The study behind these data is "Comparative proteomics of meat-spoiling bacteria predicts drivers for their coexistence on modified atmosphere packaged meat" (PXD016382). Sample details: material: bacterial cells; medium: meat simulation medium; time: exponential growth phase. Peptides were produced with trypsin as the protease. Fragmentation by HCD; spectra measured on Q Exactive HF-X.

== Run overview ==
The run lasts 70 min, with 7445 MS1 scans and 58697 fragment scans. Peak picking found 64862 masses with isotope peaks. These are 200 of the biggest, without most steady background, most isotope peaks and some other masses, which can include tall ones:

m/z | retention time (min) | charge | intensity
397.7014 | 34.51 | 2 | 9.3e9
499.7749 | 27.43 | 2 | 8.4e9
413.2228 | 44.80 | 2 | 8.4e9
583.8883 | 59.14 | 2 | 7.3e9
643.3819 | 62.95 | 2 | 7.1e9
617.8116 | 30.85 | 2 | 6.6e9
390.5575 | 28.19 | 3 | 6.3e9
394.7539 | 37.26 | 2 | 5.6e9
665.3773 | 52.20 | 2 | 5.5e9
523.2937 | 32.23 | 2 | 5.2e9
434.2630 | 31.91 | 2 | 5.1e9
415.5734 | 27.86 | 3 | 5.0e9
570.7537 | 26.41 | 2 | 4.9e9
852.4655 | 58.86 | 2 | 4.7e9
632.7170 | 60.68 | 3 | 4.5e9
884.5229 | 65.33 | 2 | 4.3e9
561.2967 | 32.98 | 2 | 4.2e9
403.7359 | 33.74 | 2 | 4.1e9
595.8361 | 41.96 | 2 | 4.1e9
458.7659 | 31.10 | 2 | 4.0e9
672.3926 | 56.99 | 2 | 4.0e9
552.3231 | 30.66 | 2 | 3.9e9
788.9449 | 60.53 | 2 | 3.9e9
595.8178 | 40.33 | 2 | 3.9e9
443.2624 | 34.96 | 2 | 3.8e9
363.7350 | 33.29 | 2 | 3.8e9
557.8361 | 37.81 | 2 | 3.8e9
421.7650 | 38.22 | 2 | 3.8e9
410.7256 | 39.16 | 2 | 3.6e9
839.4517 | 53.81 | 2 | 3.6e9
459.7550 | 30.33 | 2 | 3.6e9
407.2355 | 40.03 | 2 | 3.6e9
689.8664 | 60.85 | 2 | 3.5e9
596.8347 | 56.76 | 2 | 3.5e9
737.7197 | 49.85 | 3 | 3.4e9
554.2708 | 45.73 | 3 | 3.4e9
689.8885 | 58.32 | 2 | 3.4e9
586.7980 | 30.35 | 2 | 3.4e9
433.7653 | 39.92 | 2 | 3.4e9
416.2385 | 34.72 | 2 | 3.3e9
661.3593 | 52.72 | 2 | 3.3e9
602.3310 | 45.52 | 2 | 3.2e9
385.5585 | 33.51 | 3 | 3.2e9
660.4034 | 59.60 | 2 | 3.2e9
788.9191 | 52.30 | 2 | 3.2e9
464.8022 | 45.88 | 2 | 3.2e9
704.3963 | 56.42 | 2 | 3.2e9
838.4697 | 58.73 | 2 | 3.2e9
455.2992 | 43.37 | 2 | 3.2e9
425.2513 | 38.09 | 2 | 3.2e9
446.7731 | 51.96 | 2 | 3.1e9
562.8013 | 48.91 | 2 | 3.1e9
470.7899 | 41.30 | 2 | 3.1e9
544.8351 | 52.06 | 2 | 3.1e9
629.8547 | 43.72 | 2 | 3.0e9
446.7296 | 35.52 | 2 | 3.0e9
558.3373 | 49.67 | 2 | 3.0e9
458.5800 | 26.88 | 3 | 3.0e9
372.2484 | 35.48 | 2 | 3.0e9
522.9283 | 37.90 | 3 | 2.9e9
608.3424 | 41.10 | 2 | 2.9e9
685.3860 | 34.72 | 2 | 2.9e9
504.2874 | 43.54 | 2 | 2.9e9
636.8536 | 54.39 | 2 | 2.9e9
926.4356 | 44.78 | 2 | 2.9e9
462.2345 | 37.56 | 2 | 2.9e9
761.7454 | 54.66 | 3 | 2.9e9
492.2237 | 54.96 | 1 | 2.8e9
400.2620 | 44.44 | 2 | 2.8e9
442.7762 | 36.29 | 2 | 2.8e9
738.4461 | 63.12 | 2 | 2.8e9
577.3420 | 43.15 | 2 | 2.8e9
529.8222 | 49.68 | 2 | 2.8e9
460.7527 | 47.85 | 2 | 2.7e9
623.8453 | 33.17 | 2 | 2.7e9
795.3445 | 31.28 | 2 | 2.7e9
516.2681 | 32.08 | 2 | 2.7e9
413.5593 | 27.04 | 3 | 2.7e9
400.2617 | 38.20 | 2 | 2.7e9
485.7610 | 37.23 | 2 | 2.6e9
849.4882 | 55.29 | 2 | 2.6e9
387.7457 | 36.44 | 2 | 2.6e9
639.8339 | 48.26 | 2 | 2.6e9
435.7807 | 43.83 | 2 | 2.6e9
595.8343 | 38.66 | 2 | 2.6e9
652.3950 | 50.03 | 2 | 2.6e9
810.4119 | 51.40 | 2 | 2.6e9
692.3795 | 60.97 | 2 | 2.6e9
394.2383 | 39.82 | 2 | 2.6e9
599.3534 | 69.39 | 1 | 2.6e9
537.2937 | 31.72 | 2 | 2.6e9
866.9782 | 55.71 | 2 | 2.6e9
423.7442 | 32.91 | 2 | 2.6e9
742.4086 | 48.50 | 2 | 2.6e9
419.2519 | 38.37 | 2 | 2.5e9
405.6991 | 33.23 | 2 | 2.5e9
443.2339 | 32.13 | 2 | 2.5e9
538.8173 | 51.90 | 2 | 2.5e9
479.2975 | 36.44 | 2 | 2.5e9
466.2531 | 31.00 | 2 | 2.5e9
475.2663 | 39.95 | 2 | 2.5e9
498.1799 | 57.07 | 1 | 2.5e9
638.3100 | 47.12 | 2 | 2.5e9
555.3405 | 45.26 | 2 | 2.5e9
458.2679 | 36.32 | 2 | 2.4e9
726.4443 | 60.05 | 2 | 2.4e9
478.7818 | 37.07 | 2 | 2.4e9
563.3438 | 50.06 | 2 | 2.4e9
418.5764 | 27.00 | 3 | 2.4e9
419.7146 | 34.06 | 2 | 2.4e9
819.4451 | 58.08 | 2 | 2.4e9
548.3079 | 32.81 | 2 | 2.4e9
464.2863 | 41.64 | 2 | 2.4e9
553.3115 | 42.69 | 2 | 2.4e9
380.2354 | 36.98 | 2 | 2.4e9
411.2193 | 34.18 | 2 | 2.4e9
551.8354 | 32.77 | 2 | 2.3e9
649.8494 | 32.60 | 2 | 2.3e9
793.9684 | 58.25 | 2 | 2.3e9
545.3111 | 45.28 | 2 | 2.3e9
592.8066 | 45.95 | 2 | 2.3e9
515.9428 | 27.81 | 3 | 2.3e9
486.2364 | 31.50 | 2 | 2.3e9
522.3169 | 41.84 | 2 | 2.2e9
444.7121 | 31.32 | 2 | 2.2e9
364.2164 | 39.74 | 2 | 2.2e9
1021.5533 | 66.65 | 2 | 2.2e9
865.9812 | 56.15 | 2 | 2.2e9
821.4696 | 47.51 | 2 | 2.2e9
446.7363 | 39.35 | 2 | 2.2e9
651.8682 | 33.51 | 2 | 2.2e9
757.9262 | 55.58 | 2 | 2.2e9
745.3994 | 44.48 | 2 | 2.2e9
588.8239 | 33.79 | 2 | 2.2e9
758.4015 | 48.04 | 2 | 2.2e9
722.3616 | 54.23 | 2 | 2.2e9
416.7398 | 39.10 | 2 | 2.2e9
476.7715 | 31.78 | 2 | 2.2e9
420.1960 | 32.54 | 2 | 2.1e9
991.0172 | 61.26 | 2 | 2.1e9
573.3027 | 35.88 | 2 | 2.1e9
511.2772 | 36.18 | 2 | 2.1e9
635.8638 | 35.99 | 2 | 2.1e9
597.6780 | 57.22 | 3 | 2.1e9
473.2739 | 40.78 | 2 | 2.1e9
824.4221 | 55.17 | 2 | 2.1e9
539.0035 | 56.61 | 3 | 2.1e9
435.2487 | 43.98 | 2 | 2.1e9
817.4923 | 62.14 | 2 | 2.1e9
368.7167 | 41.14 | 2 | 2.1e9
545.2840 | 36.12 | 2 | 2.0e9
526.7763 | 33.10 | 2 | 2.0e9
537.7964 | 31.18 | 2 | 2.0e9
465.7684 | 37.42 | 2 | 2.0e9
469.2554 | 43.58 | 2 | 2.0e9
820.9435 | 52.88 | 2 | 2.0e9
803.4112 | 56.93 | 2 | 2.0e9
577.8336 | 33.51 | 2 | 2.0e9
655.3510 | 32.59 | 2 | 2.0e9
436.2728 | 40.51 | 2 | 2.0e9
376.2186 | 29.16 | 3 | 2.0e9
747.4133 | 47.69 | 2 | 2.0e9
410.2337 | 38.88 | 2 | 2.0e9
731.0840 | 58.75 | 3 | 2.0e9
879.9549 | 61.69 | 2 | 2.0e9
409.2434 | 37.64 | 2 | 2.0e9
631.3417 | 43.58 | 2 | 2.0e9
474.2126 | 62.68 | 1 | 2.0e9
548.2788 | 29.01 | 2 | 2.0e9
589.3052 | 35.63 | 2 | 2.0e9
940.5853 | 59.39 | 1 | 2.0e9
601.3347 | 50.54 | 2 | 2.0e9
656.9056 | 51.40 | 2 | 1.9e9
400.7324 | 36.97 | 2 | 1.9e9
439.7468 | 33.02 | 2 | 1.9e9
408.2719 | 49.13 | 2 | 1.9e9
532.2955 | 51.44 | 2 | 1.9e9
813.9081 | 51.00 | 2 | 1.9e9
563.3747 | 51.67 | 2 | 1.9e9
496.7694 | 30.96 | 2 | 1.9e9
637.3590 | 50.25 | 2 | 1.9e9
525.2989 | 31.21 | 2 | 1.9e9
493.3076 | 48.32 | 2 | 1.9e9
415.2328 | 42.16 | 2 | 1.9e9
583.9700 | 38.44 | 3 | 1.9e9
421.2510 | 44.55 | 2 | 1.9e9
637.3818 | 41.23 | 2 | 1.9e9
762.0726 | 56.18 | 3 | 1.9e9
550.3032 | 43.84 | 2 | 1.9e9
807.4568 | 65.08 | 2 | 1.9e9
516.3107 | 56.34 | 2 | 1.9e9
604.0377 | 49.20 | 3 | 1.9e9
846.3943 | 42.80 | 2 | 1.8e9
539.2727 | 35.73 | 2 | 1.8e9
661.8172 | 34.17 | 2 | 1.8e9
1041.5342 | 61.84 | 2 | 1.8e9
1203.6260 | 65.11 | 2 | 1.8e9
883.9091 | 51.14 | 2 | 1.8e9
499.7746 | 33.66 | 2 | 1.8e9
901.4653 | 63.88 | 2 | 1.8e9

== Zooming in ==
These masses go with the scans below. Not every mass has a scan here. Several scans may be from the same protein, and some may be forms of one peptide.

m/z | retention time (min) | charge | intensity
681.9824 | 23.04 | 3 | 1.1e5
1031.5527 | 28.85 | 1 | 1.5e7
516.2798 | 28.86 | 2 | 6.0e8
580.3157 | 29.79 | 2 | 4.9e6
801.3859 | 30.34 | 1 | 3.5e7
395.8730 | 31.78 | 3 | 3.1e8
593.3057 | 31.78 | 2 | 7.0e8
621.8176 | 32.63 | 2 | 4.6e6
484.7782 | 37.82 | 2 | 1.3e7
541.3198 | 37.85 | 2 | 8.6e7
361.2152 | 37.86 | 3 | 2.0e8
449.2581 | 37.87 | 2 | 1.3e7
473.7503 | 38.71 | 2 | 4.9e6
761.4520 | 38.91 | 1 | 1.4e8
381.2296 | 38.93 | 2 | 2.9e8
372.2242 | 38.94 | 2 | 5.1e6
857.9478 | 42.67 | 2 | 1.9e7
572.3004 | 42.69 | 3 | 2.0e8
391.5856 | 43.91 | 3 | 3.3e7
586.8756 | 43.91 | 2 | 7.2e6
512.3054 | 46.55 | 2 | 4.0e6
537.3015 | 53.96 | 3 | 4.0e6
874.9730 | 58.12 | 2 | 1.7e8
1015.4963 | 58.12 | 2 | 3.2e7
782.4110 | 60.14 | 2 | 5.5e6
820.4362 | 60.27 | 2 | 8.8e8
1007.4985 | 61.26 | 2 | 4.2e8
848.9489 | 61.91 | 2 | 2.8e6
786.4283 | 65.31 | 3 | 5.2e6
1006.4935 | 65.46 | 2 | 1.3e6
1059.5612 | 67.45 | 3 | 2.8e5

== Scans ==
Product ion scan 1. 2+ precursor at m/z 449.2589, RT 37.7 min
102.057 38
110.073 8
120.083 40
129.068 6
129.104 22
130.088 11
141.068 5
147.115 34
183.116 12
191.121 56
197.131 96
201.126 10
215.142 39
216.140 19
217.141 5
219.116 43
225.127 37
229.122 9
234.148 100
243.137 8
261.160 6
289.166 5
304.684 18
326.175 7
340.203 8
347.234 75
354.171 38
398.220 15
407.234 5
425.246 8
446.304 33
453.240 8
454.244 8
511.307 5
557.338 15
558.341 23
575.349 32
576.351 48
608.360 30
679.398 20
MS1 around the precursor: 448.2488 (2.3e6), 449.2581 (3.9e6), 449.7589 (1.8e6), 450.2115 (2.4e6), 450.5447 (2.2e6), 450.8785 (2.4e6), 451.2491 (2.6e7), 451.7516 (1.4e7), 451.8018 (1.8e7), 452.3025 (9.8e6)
Call: AFAPLHNK (firm, 99%)
Source protein: Acetate kinase (ackA, A0A1D2LLN0)
Ion assignments:
102.057 38 ?
110.073 8 H immonium
120.083 40 F immonium
129.068 6 ?
129.104 22 y1-H2O
130.088 11 y1-NH3
141.068 5 ?
147.115 34 y1
183.116 12 ?
191.121 56 a2
197.131 96 ?
201.126 10 ?
215.142 39 ?
216.140 19 ?
217.141 5 ?
219.116 43 b2
225.127 37 ?
229.122 9 ?
234.148 100 ?
243.137 8 ?
261.160 6 y2
289.166 5 ?
304.684 18 y5++
326.175 7 ?
340.203 8 y6++
347.234 75 ?
354.171 38 ?
398.220 15 y3
407.234 5 ?
425.246 8 ?
446.304 33 ?
453.240 8 ?
454.244 8 ?
511.307 5 y4
557.338 15 ?
558.341 23 ?
575.349 32 ?
576.351 48 ?
608.360 30 y5
679.398 20 y6

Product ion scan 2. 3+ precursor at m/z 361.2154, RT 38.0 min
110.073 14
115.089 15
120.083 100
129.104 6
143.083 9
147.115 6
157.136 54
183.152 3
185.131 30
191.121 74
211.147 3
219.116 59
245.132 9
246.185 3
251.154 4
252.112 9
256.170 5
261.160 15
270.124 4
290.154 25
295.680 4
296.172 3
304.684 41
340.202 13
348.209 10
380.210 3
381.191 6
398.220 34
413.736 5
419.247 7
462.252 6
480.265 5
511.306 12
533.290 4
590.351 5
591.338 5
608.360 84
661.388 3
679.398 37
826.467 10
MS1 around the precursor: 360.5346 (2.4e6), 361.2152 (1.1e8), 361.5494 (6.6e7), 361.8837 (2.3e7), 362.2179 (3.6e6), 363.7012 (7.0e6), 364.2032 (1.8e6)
Relative to scan 1, this peptide measures about 184.12 Da heavier. The two peak together, so the shorter may have broken off the longer in the ion source. The peaks in common include scan 1's y1, y2, y3, y4, y5, y5++, y6 and y6++.
Call: LAAFAPLHNK (firm, 99%)
Source protein: Acetate kinase (ackA, A0A1D2LLN0)
Ion assignments:
110.073 14 H immonium
115.089 15 AA-CO internal
120.083 100 F immonium
129.104 6 y1-H2O
143.083 9 AA internal
147.115 6 y1
157.136 54 a2
183.152 3 PL-CO internal
185.131 30 b2
191.121 74 AF-CO internal
211.147 3 PL internal
219.116 59 AF internal
245.132 9 ?
246.185 3 ?
251.154 4 LH internal
252.112 9 HN internal
256.170 5 b3
261.160 15 y2
270.124 4 ?
290.154 25 AAF internal
295.680 4 ?
296.172 3 y5-NH3++
304.684 41 y5++
340.202 13 y6++
348.209 10 PLH internal
380.210 3 y3-H2O
381.191 6 y3-NH3
398.220 34 y3
413.736 5 y7++
419.247 7 APLH internal
462.252 6 PLHN internal
480.265 5 ?
511.306 12 y4
533.290 4 ?
590.351 5 ?
591.338 5 y5-NH3
608.360 84 y5
661.388 3 ?
679.398 37 y6
826.467 10 y7

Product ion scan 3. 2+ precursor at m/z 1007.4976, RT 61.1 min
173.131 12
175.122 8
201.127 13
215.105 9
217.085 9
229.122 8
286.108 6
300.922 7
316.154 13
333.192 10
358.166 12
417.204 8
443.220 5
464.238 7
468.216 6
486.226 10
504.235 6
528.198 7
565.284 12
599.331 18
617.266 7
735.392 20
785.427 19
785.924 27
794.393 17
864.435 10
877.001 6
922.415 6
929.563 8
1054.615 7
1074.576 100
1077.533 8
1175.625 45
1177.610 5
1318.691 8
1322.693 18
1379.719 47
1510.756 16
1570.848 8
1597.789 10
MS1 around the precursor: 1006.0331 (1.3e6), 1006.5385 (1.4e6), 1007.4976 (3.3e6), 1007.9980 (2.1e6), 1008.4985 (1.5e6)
Call: SLDTSMGFTPLEGLTMGTR (firm, 99%)
Source protein: Acetate kinase (ackA, A0A1D2LLN0)
Ion assignments:
173.131 12 a2
175.122 8 y1
201.127 13 b2
215.105 9 ?
217.085 9 DT internal
229.122 8 LD internal
286.108 6 ?
300.922 7 ?
316.154 13 b3
333.192 10 y3
358.166 12 ?
417.204 8 b4
443.220 5 ?
464.238 7 y4
468.216 6 ?
486.226 10 b5-H2O
504.235 6 b5
528.198 7 ?
565.284 12 y5
599.331 18 ?
617.266 7 b6-H2O
735.392 20 y7
785.427 19 ?
785.924 27 ?
794.393 17 ?
864.435 10 y8
877.001 6 ?
922.415 6 b9-H2O
929.563 8 ?
1054.615 7 ?
1074.576 100 y10
1077.533 8 ?
1175.625 45 y11
1177.610 5 ?
1318.691 8 ?
1322.693 18 y12
1379.719 47 y13
1510.756 16 y14
1570.848 8 ?
1597.789 10 y15

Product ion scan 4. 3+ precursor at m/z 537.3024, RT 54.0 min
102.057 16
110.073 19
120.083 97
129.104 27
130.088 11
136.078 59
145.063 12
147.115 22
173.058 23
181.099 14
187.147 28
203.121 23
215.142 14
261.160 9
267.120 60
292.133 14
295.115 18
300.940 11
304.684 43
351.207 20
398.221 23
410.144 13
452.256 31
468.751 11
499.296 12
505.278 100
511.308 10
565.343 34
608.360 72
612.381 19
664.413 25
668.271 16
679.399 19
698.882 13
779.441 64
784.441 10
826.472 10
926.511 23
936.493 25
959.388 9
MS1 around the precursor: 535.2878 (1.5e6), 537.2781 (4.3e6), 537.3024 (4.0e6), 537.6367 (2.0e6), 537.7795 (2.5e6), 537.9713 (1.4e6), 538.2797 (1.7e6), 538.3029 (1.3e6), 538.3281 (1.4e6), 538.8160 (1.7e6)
Compared with scan 2, the neutral mass is about 528.26 Da heavier. Shared peaks include scan 2's y1, y2, y3, y4, y5, y5++, y6 and y7.
Call: (carb)-EIDKLAAFAPLHNK (good, 85%); else something else (speculative, 15%)
Source protein: Acetate kinase (ackA, A0A1D2LLN0)
Ion assignments:
102.057 16 E immonium
110.073 19 H immonium
120.083 97 F immonium
129.104 27 y1-H2O
130.088 11 y1-NH3
136.078 59 ?
145.063 12 a1
147.115 22 y1
173.058 23 b1
181.099 14 ?
187.147 28 ?
203.121 23 ?
215.142 14 ?
261.160 9 y2
267.120 60 ?
292.133 14 ?
295.115 18 ?
300.940 11 ?
304.684 43 y5++
351.207 20 ?
398.221 23 y3
410.144 13 ?
452.256 31 ?
468.751 11 ?
499.296 12 ?
505.278 100 ?
511.308 10 y4
565.343 34 ?
608.360 72 y5
612.381 19 ?
664.413 25 ?
668.271 16 ?
679.399 19 y6
698.882 13 ?
779.441 64 ?
784.441 10 ?
826.472 10 y7
926.511 23 ?
936.493 25 ?
959.388 9 ?

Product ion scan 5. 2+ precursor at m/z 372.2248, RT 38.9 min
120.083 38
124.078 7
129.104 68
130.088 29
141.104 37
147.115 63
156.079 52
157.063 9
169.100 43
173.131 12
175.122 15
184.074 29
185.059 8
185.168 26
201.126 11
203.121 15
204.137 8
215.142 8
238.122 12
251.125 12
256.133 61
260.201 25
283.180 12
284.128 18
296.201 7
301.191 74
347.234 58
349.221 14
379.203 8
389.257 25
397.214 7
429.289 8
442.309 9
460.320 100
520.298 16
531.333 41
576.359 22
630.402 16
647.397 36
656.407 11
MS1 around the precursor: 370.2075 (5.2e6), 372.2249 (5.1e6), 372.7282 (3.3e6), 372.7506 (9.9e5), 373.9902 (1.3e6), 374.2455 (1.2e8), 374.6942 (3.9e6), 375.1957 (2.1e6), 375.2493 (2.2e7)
Call: D(-h2o)SVISIK (tentative, 55%); else DS(-h2o)VISIK (speculative, 35%)
The fragments leave the site open.
Source protein: Acetate kinase (ackA, A0A1D2LLN0)
Ion assignments for the first candidate:
120.083 38 ?
124.078 7 ?
129.104 68 y1-H2O
130.088 29 y1-NH3
141.104 37 ?
147.115 63 y1
156.079 52 ?
157.063 9 a2
169.100 43 ?
173.131 12 ?
175.122 15 ?
184.074 29 ?
185.059 8 b2
185.168 26 ?
201.126 11 ?
203.121 15 ?
204.137 8 ?
215.142 8 ?
238.122 12 ?
251.125 12 ?
256.133 61 a3
260.201 25 y2
283.180 12 ?
284.128 18 b3
296.201 7 ?
301.191 74 ?
347.234 58 y3
349.221 14 ?
379.203 8 b4-H2O
389.257 25 ?
397.214 7 b4
429.289 8 ?
442.309 9 y4-H2O
460.320 100 y4
520.298 16 ?
531.333 41 ?
576.359 22 ?
630.402 16 ?
647.397 36 ?
656.407 11 ?

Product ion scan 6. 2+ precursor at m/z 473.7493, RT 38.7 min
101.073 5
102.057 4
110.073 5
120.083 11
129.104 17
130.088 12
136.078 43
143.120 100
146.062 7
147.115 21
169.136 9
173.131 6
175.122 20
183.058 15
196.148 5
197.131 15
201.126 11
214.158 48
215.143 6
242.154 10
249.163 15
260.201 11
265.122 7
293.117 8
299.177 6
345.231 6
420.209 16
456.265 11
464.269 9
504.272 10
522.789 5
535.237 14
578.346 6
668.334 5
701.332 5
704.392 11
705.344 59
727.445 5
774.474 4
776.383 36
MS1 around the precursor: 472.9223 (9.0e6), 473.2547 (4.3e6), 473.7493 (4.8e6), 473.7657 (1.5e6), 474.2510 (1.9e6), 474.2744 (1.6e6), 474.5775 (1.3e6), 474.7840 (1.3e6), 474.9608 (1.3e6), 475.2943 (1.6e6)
Call: no reliable match

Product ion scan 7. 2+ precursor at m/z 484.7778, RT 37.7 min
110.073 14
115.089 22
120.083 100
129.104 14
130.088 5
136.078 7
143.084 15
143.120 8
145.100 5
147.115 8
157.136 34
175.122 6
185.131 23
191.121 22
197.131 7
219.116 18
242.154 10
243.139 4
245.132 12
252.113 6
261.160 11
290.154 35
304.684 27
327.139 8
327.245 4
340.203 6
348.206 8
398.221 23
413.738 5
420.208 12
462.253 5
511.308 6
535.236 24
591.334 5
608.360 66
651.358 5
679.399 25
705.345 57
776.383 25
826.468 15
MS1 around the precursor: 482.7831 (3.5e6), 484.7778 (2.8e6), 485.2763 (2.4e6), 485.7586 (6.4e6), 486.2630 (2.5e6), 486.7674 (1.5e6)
Compared with scan 1, the neutral mass is about 71.04 Da heavier. The peaks in common include scan 1's y1, y2, y3, y4, y5, y5++, y6 and y6++. Moved by the same mass: that scan's b2 to 290.154 (b3 here).
Call: AAFAPLHNK (firm, 99%)
Source protein: Acetate kinase (ackA, A0A1D2LLN0)
Ion assignments:
110.073 14 H immonium
115.089 22 a2
120.083 100 F immonium
129.104 14 y1-H2O
130.088 5 y1-NH3
136.078 7 ?
143.084 15 b2
143.120 8 ?
145.100 5 ?
147.115 8 y1
157.136 34 ?
175.122 6 ?
185.131 23 ?
191.121 22 AF-CO internal
197.131 7 ?
219.116 18 AF internal
242.154 10 ?
243.139 4 ?
245.132 12 ?
252.113 6 HN internal
261.160 11 y2
290.154 35 b3
304.684 27 y5++
327.139 8 ?
327.245 4 ?
340.203 6 y6++
348.206 8 PLH internal
398.221 23 y3
413.738 5 y7++
420.208 12 ?
462.253 5 PLHN internal
511.308 6 y4
535.236 24 ?
591.334 5 y5-NH3
608.360 66 y5
651.358 5 ?
679.399 25 y6
705.345 57 ?
776.383 25 ?
826.468 15 y7

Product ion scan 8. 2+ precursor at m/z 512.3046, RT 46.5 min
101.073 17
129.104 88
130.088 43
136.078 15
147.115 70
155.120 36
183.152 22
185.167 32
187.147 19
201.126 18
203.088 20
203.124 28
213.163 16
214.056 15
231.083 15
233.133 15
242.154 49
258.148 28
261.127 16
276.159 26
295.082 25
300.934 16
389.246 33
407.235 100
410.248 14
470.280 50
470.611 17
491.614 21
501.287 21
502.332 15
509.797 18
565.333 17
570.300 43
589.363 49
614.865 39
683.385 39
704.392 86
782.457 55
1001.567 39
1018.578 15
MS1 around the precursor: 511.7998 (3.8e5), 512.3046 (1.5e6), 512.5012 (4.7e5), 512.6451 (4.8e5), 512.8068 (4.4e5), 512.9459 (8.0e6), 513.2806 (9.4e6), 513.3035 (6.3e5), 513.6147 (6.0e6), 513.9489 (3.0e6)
Call: GAIVLYPYK (firm, 99%)
Source protein: DUF421 domain-containing protein (BTBSAS_50091, A0A1D2KET9)
Ion assignments:
101.073 17 a2
129.104 88 y1-H2O
130.088 43 y1-NH3
136.078 15 Y immonium
147.115 70 y1
155.120 36 ?
183.152 22 ?
185.167 32 ?
187.147 19 ?
201.126 18 ?
203.088 20 ?
203.124 28 ?
213.163 16 ?
214.056 15 ?
231.083 15 ?
233.133 15 ?
242.154 49 b3
258.148 28 ?
261.127 16 ?
276.159 26 ?
295.082 25 ?
300.934 16 ?
389.246 33 ?
407.235 100 y3
410.248 14 ?
470.280 50 ?
470.611 17 ?
491.614 21 ?
501.287 21 ?
502.332 15 ?
509.797 18 ?
565.333 17 ?
570.300 43 y4
589.363 49 ?
614.865 39 ?
683.385 39 y5
704.392 86 ?
782.457 55 y6
1001.567 39 ?
1018.578 15 ?
Probable co-eluting peptide: M(ox)M(ox)IKPSIDSLLEK, charge 3, m/z 512.95; its peaks: y2 276.159, b2 295.082, y3 389.246, y4 502.332, y5 589.363, y6 704.392, y9 1001.567

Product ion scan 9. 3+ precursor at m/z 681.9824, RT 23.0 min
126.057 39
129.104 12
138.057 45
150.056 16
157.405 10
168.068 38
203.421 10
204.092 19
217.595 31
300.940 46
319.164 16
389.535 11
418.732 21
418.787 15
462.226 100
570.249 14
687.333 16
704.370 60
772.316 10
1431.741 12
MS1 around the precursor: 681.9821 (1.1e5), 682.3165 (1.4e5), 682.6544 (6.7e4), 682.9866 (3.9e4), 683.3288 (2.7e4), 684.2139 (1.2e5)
Call: not identified

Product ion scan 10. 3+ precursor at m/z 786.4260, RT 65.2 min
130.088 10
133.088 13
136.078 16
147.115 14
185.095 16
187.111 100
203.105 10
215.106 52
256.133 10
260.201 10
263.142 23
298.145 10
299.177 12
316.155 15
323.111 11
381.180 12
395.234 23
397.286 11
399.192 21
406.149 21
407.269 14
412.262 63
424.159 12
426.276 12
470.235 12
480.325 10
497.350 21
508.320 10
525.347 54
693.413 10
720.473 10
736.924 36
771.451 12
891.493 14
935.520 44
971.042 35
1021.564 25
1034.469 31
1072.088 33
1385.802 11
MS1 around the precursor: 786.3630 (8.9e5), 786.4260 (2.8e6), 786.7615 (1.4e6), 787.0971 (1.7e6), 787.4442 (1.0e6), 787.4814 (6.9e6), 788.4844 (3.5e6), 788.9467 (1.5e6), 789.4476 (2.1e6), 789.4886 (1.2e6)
Call: DVTTAAQEGVHQSELALSIFIK (good, 90%)
Source protein: Acetate kinase (ackA, A0A1D2LLN0)
Ion assignments:
130.088 10 y1-NH3
133.088 13 ?
136.078 16 ?
147.115 14 y1
185.095 16 TT-H2O internal
187.111 100 a2
203.105 10 TT internal
215.106 52 b2
256.133 10 ?
260.201 10 y2
263.142 23 ?
298.145 10 b3-H2O
299.177 12 ?
316.155 15 b3
323.111 11 ?
381.180 12 ?
395.234 23 ?
397.286 11 ?
399.192 21 b4-H2O
406.149 21 ?
407.269 14 y3
412.262 63 ?
424.159 12 ?
426.276 12 ?
470.235 12 b5-H2O
480.325 10 ?
497.350 21 ?
508.320 10 y9-H2O++
525.347 54 ?
693.413 10 ?
720.473 10 y6
736.924 36 ?
771.451 12 y14++
891.493 14 y16-NH3++
935.520 44 y17++
971.042 35 y18++
1021.564 25 y19++
1034.469 31 ?
1072.088 33 y20++
1385.802 11 y12

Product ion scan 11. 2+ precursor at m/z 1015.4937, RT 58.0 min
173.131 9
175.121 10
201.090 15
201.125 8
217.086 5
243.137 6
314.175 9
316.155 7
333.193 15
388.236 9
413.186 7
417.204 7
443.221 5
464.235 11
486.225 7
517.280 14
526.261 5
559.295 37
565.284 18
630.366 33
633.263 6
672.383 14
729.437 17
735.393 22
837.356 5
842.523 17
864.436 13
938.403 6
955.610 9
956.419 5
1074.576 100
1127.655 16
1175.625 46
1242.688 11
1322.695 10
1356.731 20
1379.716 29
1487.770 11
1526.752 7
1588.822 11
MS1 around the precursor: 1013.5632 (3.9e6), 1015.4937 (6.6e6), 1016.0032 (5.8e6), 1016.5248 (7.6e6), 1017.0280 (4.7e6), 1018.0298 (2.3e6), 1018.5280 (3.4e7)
Against scan 3, this peptide measures about 15.99 Da heavier. Recurring here: that scan's y4, y5, y7, y8, y10, y11, y12 and y13. Moved by the same mass: scan 3's y14 to 1526.752.
Call: SLDTSM(ox)GFTPLEGLTMGTR (firm, 99%)
Source protein: Acetate kinase (ackA, A0A1D2LLN0)
Ion assignments:
173.131 9 a2
175.121 10 y1
201.090 15 ?
201.125 8 b2
217.086 5 DT internal
243.137 6 LE internal
314.175 9 ?
316.155 7 b3
333.193 15 y3
388.236 9 ?
413.186 7 ?
417.204 7 b4
443.221 5 ?
464.235 11 y4
486.225 7 b5-H2O
517.280 14 ?
526.261 5 ?
559.295 37 ?
565.284 18 y5
630.366 33 ?
633.263 6 b6-H2O
672.383 14 ?
729.437 17 ?
735.393 22 y7
837.356 5 b8-H2O
842.523 17 ?
864.436 13 y8
938.403 6 b9-H2O
955.610 9 ?
956.419 5 b9
1074.576 100 y10
1127.655 16 ?
1175.625 46 y11
1242.688 11 ?
1322.695 10 y12
1356.731 20 ?
1379.716 29 y13
1487.770 11 ?
1526.752 7 y14
1588.822 11 ?
Probable co-eluting peptide: AEIETMNDGDILVLENVR, charge 2, m/z 1016.02; its peaks: b2 201.090, b3 314.175, y3 388.236, b4 443.221, y4 517.280, y5 630.366, y6 729.437, y7 842.523, y8 955.610, y10 1127.655, y11 1242.688, y12 1356.731, y13 1487.770, y14 1588.822

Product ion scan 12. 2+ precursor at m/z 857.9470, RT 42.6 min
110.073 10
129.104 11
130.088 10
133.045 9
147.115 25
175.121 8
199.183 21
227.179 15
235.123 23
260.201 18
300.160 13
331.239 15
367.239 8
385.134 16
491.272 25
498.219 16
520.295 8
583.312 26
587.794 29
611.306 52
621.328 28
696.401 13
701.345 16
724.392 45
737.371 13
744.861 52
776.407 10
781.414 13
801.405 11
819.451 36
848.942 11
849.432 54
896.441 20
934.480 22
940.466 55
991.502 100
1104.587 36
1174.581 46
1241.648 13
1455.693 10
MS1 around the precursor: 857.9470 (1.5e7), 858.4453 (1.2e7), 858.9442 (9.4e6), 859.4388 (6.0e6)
Call: IISC(cam)HIGN(deam)GASIC(cam)AIK (firm, 99%)
Source protein: Acetate kinase (ackA, A0A1D2LLN0)
Ion assignments:
110.073 10 H immonium
129.104 11 y1-H2O
130.088 10 y1-NH3
133.045 9 C(cam) immonium
147.115 25 y1
175.121 8 ?
199.183 21 a2
227.179 15 b2
235.123 23 ?
260.201 18 y2
300.160 13 ?
331.239 15 y3
367.239 8 ?
385.134 16 SC(cam)H internal
491.272 25 y4
498.219 16 ISC(cam)H internal
520.295 8 ?
583.312 26 a5
587.794 29 ?
611.306 52 b5
621.328 28 y12++
696.401 13 a6
701.345 16 y13++
724.392 45 b6
737.371 13 ?
744.861 52 y14++
776.407 10 ?
781.414 13 b7
801.405 11 y15++
819.451 36 y8
848.942 11 precursor-H2O++
849.432 54 precursor-NH3++
896.441 20 b8
934.480 22 y9
940.466 55 ?
991.502 100 y10
1104.587 36 y11
1174.581 46 ?
1241.648 13 y12
1455.693 10 b14

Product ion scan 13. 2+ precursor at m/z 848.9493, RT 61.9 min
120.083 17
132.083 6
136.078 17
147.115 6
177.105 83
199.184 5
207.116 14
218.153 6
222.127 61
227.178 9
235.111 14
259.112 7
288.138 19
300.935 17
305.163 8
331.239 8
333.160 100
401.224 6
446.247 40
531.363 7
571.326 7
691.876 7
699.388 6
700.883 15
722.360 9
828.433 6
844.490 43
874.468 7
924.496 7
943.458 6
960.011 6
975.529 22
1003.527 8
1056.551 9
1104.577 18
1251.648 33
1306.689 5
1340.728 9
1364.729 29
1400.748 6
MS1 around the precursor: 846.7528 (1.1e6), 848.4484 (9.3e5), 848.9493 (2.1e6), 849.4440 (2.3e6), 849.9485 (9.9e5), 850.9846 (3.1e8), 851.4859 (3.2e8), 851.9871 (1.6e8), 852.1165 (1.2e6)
Call: (cam)-FQLFEMPSETVLAK (fair, 70%); else something else (speculative, 30%)
Source protein: Acetate kinase (ackA, A0A1D2LLN0), if the peptide is right
Ion assignments:
120.083 17 F immonium
132.083 6 ?
136.078 17 ?
147.115 6 y1
177.105 83 a1
199.184 5 ?
207.116 14 ?
218.153 6 y2
222.127 61 ?
227.178 9 ?
235.111 14 ?
259.112 7 ?
288.138 19 ?
300.935 17 ?
305.163 8 a2
331.239 8 y3
333.160 100 b2
401.224 6 ?
446.247 40 b3
531.363 7 y5
571.326 7 ?
691.876 7 ?
699.388 6 ?
700.883 15 ?
722.360 9 b5
828.433 6 ?
844.490 43 y8
874.468 7 ?
924.496 7 ?
943.458 6 ?
960.011 6 ?
975.529 22 y9
1003.527 8 ?
1056.551 9 ?
1104.577 18 y10
1251.648 33 y11
1306.689 5 ?
1340.728 9 ?
1364.729 29 y12
1400.748 6 ?

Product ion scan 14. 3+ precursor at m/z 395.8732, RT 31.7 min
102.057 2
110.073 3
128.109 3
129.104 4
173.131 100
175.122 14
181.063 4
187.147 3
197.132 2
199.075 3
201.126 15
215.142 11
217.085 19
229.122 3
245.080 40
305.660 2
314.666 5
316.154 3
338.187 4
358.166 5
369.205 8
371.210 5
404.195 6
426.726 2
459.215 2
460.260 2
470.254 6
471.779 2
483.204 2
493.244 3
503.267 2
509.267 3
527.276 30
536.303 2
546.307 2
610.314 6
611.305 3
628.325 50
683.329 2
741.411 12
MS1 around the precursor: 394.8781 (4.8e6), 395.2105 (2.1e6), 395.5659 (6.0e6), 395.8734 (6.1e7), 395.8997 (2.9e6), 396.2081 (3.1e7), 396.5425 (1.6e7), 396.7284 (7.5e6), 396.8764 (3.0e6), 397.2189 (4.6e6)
Call: SLDEITGTGHR (firm, 99%)
Source protein: Acetate kinase (ackA, A0A1D2LLN0)
Ion assignments:
102.057 2 E immonium
110.073 3 H immonium
128.109 3 ?
129.104 4 ?
173.131 100 a2
175.122 14 y1
181.063 4 ?
187.147 3 IT-CO internal
197.132 2 IT-H2O internal
199.075 3 ?
201.126 15 b2
215.142 11 IT internal
217.085 19 DE-CO internal
229.122 3 LD internal
245.080 40 DE internal
305.660 2 y6-H2O++
314.666 5 y6++
316.154 3 b3
338.187 4 ?
358.166 5 LDE internal
369.205 8 y3
371.210 5 y7++
404.195 6 ?
426.726 2 y8-H2O++
459.215 2 DEIT internal
460.260 2 ?
470.254 6 y4
471.779 2 ?
483.204 2 ?
493.244 3 y9++
503.267 2 ?
509.267 3 y5-H2O
527.276 30 y5
536.303 2 ?
546.307 2 ?
610.314 6 y6-H2O
611.305 3 ?
628.325 50 y6
683.329 2 ?
741.411 12 y7
Probable co-eluting peptide: TVHMVDVNDR, charge 3, m/z 395.87; its peaks: b3 338.187, y3 404.195, y4 503.267, b6 683.329

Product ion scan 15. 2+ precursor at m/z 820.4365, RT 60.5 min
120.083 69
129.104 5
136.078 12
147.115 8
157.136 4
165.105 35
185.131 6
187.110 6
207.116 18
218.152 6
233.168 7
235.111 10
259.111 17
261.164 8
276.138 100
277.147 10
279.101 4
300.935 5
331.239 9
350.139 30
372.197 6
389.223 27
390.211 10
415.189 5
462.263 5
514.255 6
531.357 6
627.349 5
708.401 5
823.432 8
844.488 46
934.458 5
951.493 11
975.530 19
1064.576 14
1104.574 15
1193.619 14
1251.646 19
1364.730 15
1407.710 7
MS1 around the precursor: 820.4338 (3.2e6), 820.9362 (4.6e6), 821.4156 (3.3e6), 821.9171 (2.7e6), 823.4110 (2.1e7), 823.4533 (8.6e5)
Call: FQLFEMPSETVLAK (firm, 99%)
Source protein: Acetate kinase (ackA, A0A1D2LLN0)
Ion assignments:
120.083 69 F immonium
129.104 5 y1-H2O
136.078 12 ?
147.115 8 y1
157.136 4 LA-CO internal
165.105 35 ?
185.131 6 LA internal
187.110 6 ?
207.116 18 ?
218.152 6 y2
233.168 7 LF-CO internal
235.111 10 ?
259.111 17 b2-NH3
261.164 8 LF internal
276.138 100 b2
277.147 10 ?
279.101 4 ?
300.935 5 ?
331.239 9 y3
350.139 30 ?
372.197 6 b3-NH3
389.223 27 b3
390.211 10 ?
415.189 5 PSET internal
462.263 5 ?
514.255 6 PSETV internal
531.357 6 y5
627.349 5 ?
708.401 5 ?
823.432 8 ?
844.488 46 y8
934.458 5 ?
951.493 11 ?
975.530 19 y9
1064.576 14 ?
1104.574 15 y10
1193.619 14 ?
1251.646 19 y11
1364.730 15 y12
1407.710 7 ?
Probable co-eluting peptide: AYDVELQDFVDSIK, charge 2, m/z 821.41; its peaks: b2 235.111, b3 350.139, y4 462.263, y6 708.401, y7 823.432, y8 951.493, y9 1064.576, y10 1193.619, y12 1407.710

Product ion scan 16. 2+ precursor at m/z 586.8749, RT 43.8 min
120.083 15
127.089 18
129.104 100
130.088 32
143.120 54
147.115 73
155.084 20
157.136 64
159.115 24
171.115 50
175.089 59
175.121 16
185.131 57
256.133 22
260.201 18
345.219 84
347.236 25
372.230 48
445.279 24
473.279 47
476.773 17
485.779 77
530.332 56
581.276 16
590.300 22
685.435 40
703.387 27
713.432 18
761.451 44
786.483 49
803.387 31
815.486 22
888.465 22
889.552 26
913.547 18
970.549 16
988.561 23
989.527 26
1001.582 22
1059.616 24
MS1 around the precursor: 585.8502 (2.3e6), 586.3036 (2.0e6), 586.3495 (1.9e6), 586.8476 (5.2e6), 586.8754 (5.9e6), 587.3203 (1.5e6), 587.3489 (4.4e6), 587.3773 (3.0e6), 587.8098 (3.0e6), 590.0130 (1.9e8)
Call: IGLKDSVISIK (firm, 99%)
Source protein: Acetate kinase (ackA, A0A1D2LLN0)
Ion assignments:
120.083 15 ?
127.089 18 ?
129.104 100 y1-H2O
130.088 32 y1-NH3
143.120 54 a2
147.115 73 y1
155.084 20 ?
157.136 64 ?
159.115 24 ?
171.115 50 b2
175.089 59 ?
175.121 16 ?
185.131 57 ?
256.133 22 ?
260.201 18 y2
345.219 84 ?
347.236 25 y3
372.230 48 y7-H2O++
445.279 24 y8++
473.279 47 ?
476.773 17 ?
485.779 77 ?
530.332 56 y10++
581.276 16 ?
590.300 22 ?
685.435 40 a7
703.387 27 ?
713.432 18 b7
761.451 44 y7
786.483 49 ?
803.387 31 ?
815.486 22 ?
888.465 22 ?
889.552 26 y8
913.547 18 b9
970.549 16 ?
988.561 23 ?
989.527 26 ?
1001.582 22 ?
1059.616 24 ?

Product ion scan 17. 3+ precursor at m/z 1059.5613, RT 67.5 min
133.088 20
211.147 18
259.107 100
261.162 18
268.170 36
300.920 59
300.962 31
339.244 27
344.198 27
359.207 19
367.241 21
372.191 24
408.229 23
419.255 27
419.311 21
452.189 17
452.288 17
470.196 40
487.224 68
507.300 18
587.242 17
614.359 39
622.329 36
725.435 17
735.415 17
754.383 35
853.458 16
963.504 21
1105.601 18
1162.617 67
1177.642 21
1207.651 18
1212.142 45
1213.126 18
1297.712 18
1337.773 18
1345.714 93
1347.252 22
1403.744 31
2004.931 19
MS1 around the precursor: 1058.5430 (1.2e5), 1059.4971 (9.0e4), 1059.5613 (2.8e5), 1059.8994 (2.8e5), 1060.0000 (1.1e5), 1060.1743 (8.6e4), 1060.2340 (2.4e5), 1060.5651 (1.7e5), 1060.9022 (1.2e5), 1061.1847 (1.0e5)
Call: SGNLDPAVVPYLMEKENLTAAEVIDVFNK (good, 90%)
Source protein: Acetate kinase (ackA, A0A1D2LLN0)
Ion assignments:
133.088 20 ?
211.147 18 ?
259.107 100 b3
261.162 18 y2
268.170 36 PAV internal
300.920 59 ?
300.962 31 ?
339.244 27 ?
344.198 27 a4
359.207 19 y6-H2O++
367.241 21 PAVV internal
372.191 24 b4
408.229 23 y3
419.255 27 ?
419.311 21 ?
452.189 17 ?
452.288 17 ?
470.196 40 b5-NH3
487.224 68 b5
507.300 18 y4
587.242 17 ?
614.359 39 ?
622.329 36 y5
725.435 17 ?
735.415 17 y6
754.383 35 b8
853.458 16 b9
963.504 21 ?
1105.601 18 y10
1162.617 67 y20++
1177.642 21 ?
1207.651 18 ?
1212.142 45 y21++
1213.126 18 b23-NH3++
1297.712 18 ?
1337.773 18 ?
1345.714 93 y24++
1347.252 22 ?
1403.744 31 ?
2004.931 19 ?

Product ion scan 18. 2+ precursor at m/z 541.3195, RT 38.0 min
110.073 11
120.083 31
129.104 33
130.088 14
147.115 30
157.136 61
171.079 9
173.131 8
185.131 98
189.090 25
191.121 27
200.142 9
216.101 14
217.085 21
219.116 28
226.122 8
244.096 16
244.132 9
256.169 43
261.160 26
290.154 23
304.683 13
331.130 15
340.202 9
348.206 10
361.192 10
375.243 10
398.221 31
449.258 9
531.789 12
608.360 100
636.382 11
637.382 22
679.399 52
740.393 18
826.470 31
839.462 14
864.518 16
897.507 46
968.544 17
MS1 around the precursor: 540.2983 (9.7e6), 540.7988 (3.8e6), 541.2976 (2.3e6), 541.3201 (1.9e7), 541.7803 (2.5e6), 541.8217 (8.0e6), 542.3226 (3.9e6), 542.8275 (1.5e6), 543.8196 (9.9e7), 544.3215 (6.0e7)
The same neutral mass as scan 2, in a different charge state and at about the same time. Recurring here: that scan's y1, y2, y3, y5, y5++, y6, y6++ and y7.
Call: LAAFAPLHNK (firm, 99%)
Source protein: Acetate kinase (ackA, A0A1D2LLN0)
Ion assignments:
110.073 11 H immonium
120.083 31 F immonium
129.104 33 y1-H2O
130.088 14 y1-NH3
147.115 30 y1
157.136 61 a2
171.079 9 ?
173.131 8 ?
185.131 98 b2
189.090 25 ?
191.121 27 AF-CO internal
200.142 9 ?
216.101 14 ?
217.085 21 ?
219.116 28 AF internal
226.122 8 ?
244.096 16 ?
244.132 9 y2-NH3
256.169 43 b3
261.160 26 y2
290.154 23 AAF internal
304.683 13 y5++
331.130 15 ?
340.202 9 y6++
348.206 10 PLH internal
361.192 10 AAFA internal
375.243 10 ?
398.221 31 y3
449.258 9 y8++
531.789 12 ?
608.360 100 y5
636.382 11 ?
637.382 22 ?
679.399 52 y6
740.393 18 ?
826.470 31 y7
839.462 14 ?
864.518 16 ?
897.507 46 y8
968.544 17 y9

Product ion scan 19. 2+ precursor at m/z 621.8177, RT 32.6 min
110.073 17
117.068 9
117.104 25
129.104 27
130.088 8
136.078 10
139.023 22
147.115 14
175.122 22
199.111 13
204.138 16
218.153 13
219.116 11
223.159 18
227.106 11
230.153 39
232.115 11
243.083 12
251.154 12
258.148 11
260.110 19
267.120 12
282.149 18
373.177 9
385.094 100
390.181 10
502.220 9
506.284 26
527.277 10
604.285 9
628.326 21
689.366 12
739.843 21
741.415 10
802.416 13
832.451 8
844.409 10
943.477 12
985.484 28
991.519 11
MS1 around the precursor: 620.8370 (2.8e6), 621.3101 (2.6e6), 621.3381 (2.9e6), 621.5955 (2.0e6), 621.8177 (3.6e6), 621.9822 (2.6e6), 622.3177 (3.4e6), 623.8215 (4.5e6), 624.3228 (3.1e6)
Relative to scan 14, this peptide measures about 57.02 Da heavier. Recurring here: that scan's y1, y5, y6 and y7. Moved by the same mass: scan 14's b2 to 258.148, b3 to 373.177.
Call: (cam)-SLDEITGTGHR (fair, 65%); else something else (speculative, 35%)
Source protein: Acetate kinase (ackA, A0A1D2LLN0), if the peptide is right
Ion assignments:
110.073 17 H immonium
117.068 9 a1
117.104 25 ?
129.104 27 ?
130.088 8 ?
136.078 10 ?
139.023 22 ?
147.115 14 ?
175.122 22 y1
199.111 13 ?
204.138 16 ?
218.153 13 ?
219.116 11 ?
223.159 18 ?
227.106 11 ?
230.153 39 a2
232.115 11 ?
243.083 12 ?
251.154 12 ?
258.148 11 b2
260.110 19 ?
267.120 12 ?
282.149 18 ?
373.177 9 b3
385.094 100 ?
390.181 10 ?
502.220 9 b4
506.284 26 ?
527.277 10 y5
604.285 9 ?
628.326 21 y6
689.366 12 ?
739.843 21 ?
741.415 10 y7
802.416 13 ?
832.451 8 ?
844.409 10 ?
943.477 12 ?
985.484 28 y9
991.519 11 ?

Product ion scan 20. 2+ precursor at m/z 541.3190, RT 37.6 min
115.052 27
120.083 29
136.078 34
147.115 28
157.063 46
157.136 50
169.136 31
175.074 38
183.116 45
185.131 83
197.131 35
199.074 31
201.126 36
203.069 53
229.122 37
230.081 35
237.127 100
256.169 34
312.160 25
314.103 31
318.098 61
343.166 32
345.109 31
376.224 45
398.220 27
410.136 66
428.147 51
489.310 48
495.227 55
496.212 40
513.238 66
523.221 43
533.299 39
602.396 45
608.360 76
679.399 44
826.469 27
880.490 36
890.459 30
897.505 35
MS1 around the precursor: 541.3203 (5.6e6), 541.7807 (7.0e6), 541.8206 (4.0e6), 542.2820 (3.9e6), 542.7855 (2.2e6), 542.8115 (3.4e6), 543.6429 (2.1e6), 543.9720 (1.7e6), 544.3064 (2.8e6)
The same neutral mass as scan 2, at another charge and at about the same time. The peaks in common include scan 2's b2, b3, y1, y3, y5, y6 and y7.
Call: LAAFAPLHNK (firm, 99%)
Source protein: Acetate kinase (ackA, A0A1D2LLN0)
Ion assignments:
115.052 27 ?
120.083 29 F immonium
136.078 34 ?
147.115 28 y1
157.063 46 ?
157.136 50 a2
169.136 31 ?
175.074 38 ?
183.116 45 ?
185.131 83 b2
197.131 35 ?
199.074 31 ?
201.126 36 ?
203.069 53 ?
229.122 37 ?
230.081 35 ?
237.127 100 ?
256.169 34 b3
312.160 25 ?
314.103 31 ?
318.098 61 ?
343.166 32 ?
345.109 31 ?
376.224 45 ?
398.220 27 y3
410.136 66 ?
428.147 51 ?
489.310 48 ?
495.227 55 ?
496.212 40 ?
513.238 66 ?
523.221 43 ?
533.299 39 ?
602.396 45 ?
608.360 76 y5
679.399 44 y6
826.469 27 y7
880.490 36 ?
890.459 30 ?
897.505 35 y8
Probable co-eluting peptide: SDDYILTQK, charge 2, m/z 541.78; its peaks: b2 203.069, b3 318.098, y3 376.224, y4 489.310, y5 602.396, y7 880.490

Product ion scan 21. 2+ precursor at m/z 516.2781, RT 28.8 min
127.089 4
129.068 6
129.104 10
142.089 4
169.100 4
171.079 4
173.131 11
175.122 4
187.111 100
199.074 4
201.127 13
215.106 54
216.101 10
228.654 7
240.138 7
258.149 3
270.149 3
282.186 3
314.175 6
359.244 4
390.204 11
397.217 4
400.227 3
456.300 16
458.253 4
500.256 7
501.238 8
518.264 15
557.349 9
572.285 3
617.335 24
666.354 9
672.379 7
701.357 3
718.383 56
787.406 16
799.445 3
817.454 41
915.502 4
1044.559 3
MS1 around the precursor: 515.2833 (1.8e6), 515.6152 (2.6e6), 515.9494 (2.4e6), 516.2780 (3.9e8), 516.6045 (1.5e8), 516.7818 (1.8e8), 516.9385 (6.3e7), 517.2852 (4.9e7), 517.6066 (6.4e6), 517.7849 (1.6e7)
Call: DVVTVQNEK (firm, 99%)
Source protein: Acetate kinase (ackA, A0A1D2LLN0)
Ion assignments:
127.089 4 ?
129.068 6 ?
129.104 10 y1-H2O
142.089 4 ?
169.100 4 ?
171.079 4 ?
173.131 11 VT-CO internal
175.122 4 ?
187.111 100 a2
199.074 4 ?
201.127 13 VT internal
215.106 54 b2
216.101 10 ?
228.654 7 ?
240.138 7 ?
258.149 3 y2-H2O
270.149 3 ?
282.186 3 ?
314.175 6 b3
359.244 4 ?
390.204 11 y3
397.217 4 b4-H2O
400.227 3 y7-H2O++
456.300 16 ?
458.253 4 ?
500.256 7 y4-H2O
501.238 8 y4-NH3
518.264 15 y4
557.349 9 ?
572.285 3 ?
617.335 24 y5
666.354 9 ?
672.379 7 ?
701.357 3 y6-NH3
718.383 56 y6
787.406 16 ?
799.445 3 y7-H2O
817.454 41 y7
915.502 4 ?
1044.559 3 ?
Probable co-eluting peptide: TNSTVEKNDTPAIR, charge 3, m/z 515.94; its peaks: y1 175.122, b2 216.101, y3 359.244, y4 456.300, y5 557.349, y6 672.379

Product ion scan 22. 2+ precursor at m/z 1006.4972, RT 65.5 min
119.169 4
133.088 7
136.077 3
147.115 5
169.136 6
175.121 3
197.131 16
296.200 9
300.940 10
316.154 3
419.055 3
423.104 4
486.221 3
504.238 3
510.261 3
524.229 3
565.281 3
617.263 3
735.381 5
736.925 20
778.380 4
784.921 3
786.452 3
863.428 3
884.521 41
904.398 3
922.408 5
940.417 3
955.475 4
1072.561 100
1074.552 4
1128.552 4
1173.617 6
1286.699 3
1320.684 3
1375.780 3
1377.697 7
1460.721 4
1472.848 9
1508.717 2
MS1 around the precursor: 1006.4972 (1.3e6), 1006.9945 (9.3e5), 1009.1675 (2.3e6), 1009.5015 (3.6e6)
Call: SLDTSMGFTP(ox)LE(-h2o)GLTMGTR (speculative, 20%); else SLDTSMGFTPLEGLT(-h2o)M(ox)GTR (speculative, 5%); else SLDTSMGFTPLEGLTM(ox)GT(-h2o)R (speculative, 5%); else something else (fair, 70%)
The fragments leave the site open.
Source protein: Acetate kinase (ackA, A0A1D2LLN0), if the peptide is right
Ion assignments for the first candidate:
119.169 4 ?
133.088 7 ?
136.077 3 ?
147.115 5 ?
169.136 6 ?
175.121 3 y1
197.131 16 ?
296.200 9 ?
300.940 10 ?
316.154 3 b3
419.055 3 ?
423.104 4 ?
486.221 3 b5-H2O
504.238 3 b5
510.261 3 ?
524.229 3 ?
565.281 3 y5
617.263 3 b6-H2O
735.381 5 y7
736.925 20 ?
778.380 4 ?
784.921 3 ?
786.452 3 ?
863.428 3 ?
884.521 41 ?
904.398 3 ?
922.408 5 b9-H2O
940.417 3 b9
955.475 4 ?
1072.561 100 y10
1074.552 4 ?
1128.552 4 ?
1173.617 6 y11
1286.699 3 ?
1320.684 3 y12
1375.780 3 ?
1377.697 7 y13
1460.721 4 ?
1472.848 9 ?
1508.717 2 y14

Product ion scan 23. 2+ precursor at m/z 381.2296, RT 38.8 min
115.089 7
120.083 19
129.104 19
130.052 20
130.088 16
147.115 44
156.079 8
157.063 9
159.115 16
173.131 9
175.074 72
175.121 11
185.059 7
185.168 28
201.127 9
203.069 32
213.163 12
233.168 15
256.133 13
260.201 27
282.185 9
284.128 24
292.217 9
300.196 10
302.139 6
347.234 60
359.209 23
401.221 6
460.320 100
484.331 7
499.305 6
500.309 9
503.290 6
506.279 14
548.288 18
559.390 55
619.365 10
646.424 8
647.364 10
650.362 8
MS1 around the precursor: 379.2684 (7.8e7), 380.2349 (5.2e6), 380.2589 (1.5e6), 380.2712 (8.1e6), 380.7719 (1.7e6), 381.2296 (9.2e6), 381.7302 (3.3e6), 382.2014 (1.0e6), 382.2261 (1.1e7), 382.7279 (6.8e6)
Compared with scan 16, this peptide measures about 411.29 Da lighter. Recurring here: scan 16's y1, y2 and y3. Moved by the same mass: that scan's b7 to 302.139 (b3 here).
Call: DSVISIK (firm, 99%)
Source protein: Acetate kinase (ackA, A0A1D2LLN0)
Ion assignments:
115.089 7 ?
120.083 19 ?
129.104 19 y1-H2O
130.052 20 ?
130.088 16 y1-NH3
147.115 44 y1
156.079 8 ?
157.063 9 ?
159.115 16 ?
173.131 9 IS-CO internal
175.074 72 a2
175.121 11 ?
185.059 7 b2-H2O
185.168 28 VI-CO internal
201.127 9 IS internal
203.069 32 b2
213.163 12 VI internal
233.168 15 ?
256.133 13 ?
260.201 27 y2
282.185 9 SVI-H2O internal
284.128 24 b3-H2O
292.217 9 ?
300.196 10 SVI internal
302.139 6 b3
347.234 60 y3
359.209 23 ?
401.221 6 ?
460.320 100 y4
484.331 7 ?
499.305 6 ?
500.309 9 ?
503.290 6 ?
506.279 14 ?
548.288 18 ?
559.390 55 y5
619.365 10 ?
646.424 8 y6
647.364 10 ?
650.362 8 ?

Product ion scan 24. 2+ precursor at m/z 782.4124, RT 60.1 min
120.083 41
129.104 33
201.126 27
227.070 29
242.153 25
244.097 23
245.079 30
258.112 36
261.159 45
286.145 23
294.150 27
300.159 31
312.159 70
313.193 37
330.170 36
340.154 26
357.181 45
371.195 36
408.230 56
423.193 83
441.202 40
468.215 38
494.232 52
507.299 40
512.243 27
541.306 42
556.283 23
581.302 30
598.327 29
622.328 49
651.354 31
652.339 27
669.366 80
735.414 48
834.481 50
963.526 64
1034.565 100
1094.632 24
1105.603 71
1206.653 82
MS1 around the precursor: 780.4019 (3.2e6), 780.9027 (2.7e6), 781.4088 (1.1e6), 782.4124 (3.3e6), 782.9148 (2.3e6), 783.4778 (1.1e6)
Against scan 17, this peptide measures about 1612.85 Da lighter. The peaks in common include scan 17's y2, y3, y4, y5, y6 and y10.
Call: EN(deam)LTAAEVIDVFNK (firm, 98%)
Source protein: Acetate kinase (ackA, A0A1D2LLN0)
Ion assignments:
120.083 41 F immonium
129.104 33 y1-H2O
201.126 27 ?
227.070 29 b2-H2O
242.153 25 ?
244.097 23 ?
245.079 30 b2
258.112 36 ?
261.159 45 y2
286.145 23 ?
294.150 27 ?
300.159 31 AEV internal
312.159 70 ?
313.193 37 ?
330.170 36 a3
340.154 26 b3-H2O
357.181 45 ?
371.195 36 AAEV internal
408.230 56 y3
423.193 83 ?
441.202 40 b4-H2O
468.215 38 ?
494.232 52 ?
507.299 40 y4
512.243 27 b5-H2O
541.306 42 ?
556.283 23 ?
581.302 30 ?
598.327 29 ?
622.328 49 y5
651.354 31 ?
652.339 27 ?
669.366 80 ?
735.414 48 y6
834.481 50 y7
963.526 64 y8
1034.565 100 y9
1094.632 24 ?
1105.603 71 y10
1206.653 82 y11

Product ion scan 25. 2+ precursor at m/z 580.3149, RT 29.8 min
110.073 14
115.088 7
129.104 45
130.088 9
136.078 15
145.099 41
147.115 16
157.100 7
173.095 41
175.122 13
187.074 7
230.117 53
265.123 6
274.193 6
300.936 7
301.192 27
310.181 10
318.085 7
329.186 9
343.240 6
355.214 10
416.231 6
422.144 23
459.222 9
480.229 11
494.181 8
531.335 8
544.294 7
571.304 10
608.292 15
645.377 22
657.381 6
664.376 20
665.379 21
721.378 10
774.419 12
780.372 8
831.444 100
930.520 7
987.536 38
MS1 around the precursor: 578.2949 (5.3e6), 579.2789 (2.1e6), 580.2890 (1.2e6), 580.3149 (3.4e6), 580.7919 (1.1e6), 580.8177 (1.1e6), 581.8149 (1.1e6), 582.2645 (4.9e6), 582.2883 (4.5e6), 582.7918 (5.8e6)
Call: TAGVGENSAVVR (firm, 99%)
Source protein: Acetate kinase (ackA, A0A1D2LLN0)
Ion assignments:
110.073 14 ?
115.088 7 ?
129.104 45 GV-CO internal
130.088 9 ?
136.078 15 ?
145.099 41 a2
147.115 16 ?
157.100 7 GV internal
173.095 41 b2
175.122 13 y1
187.074 7 GE internal
230.117 53 b3
265.123 6 ?
274.193 6 y2
300.936 7 ?
301.192 27 a4
310.181 10 ?
318.085 7 ?
329.186 9 b4
343.240 6 ?
355.214 10 ?
416.231 6 ?
422.144 23 ?
459.222 9 ?
480.229 11 ?
494.181 8 ?
531.335 8 y5
544.294 7 ?
571.304 10 precursor-H2O++
608.292 15 ?
645.377 22 y6
657.381 6 ?
664.376 20 ?
665.379 21 ?
721.378 10 ?
774.419 12 y7
780.372 8 ?
831.444 100 y8
930.520 7 y9
987.536 38 y10

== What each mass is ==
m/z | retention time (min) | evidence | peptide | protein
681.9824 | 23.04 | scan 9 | unlabelled | -
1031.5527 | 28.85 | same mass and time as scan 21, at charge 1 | DVVTVQNEK | ackA
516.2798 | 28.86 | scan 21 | DVVTVQNEK | ackA
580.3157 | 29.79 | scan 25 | TAGVGENSAVVR | ackA
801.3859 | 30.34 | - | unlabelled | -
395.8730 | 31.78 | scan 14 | SLDEITGTGHR | ackA
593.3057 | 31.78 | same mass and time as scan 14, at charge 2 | SLDEITGTGHR | ackA
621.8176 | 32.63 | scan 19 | (cam)-SLDEITGTGHR (uncertain) | ackA, if the peptide is right
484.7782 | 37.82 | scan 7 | AAFAPLHNK | ackA
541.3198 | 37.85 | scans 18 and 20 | LAAFAPLHNK | ackA
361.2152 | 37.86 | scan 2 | LAAFAPLHNK | ackA
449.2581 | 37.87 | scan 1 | AFAPLHNK | ackA
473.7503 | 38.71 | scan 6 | unlabelled | -
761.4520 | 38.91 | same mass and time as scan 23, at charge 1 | DSVISIK | ackA
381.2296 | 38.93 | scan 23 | DSVISIK | ackA
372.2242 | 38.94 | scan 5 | D(-h2o)SVISIK (site uncertain) | ackA
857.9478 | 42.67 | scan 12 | IISC(cam)HIGN(deam)GASIC(cam)AIK | ackA
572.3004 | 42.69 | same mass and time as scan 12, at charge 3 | IISC(cam)HIGN(deam)GASIC(cam)AIK | ackA
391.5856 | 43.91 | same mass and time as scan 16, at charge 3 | IGLKDSVISIK | ackA
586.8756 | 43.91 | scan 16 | IGLKDSVISIK | ackA
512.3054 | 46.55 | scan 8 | GAIVLYPYK | DUF421 domain-containing protein (A0A1D2KET9)
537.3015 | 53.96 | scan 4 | (carb)-EIDKLAAFAPLHNK | ackA
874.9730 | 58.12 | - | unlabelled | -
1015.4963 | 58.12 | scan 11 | SLDTSM(ox)GFTPLEGLTMGTR | ackA
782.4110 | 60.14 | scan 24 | EN(deam)LTAAEVIDVFNK | ackA
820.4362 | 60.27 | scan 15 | FQLFEMPSETVLAK | ackA
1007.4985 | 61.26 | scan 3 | SLDTSMGFTPLEGLTMGTR | ackA
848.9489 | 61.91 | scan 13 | (cam)-FQLFEMPSETVLAK (uncertain) | ackA, if the peptide is right
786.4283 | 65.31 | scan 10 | DVTTAAQEGVHQSELALSIFIK | ackA
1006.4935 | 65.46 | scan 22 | SLDTSMGFTP(ox)LE(-h2o)GLTMGTR (only a guess) | ackA, if the peptide is right
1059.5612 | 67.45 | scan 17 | SGNLDPAVVPYLMEKENLTAAEVIDVFNK | ackA

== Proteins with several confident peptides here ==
- Scans 1, 2, 3, 4, 5, 7, 10, 11, 12, 14, 15, 16, 17, 18, 20, 21, 23, 24 and 25: 15 peptides of Acetate kinase (ackA, A0A1D2LLN0). These scans cover residues 16-29, 35-45, 80-90, 111-124, 203-218, 222-269, 285-306, 328-339 and 393-401 of its 401 residues. Scans 13, 19 and 22 may belong here too.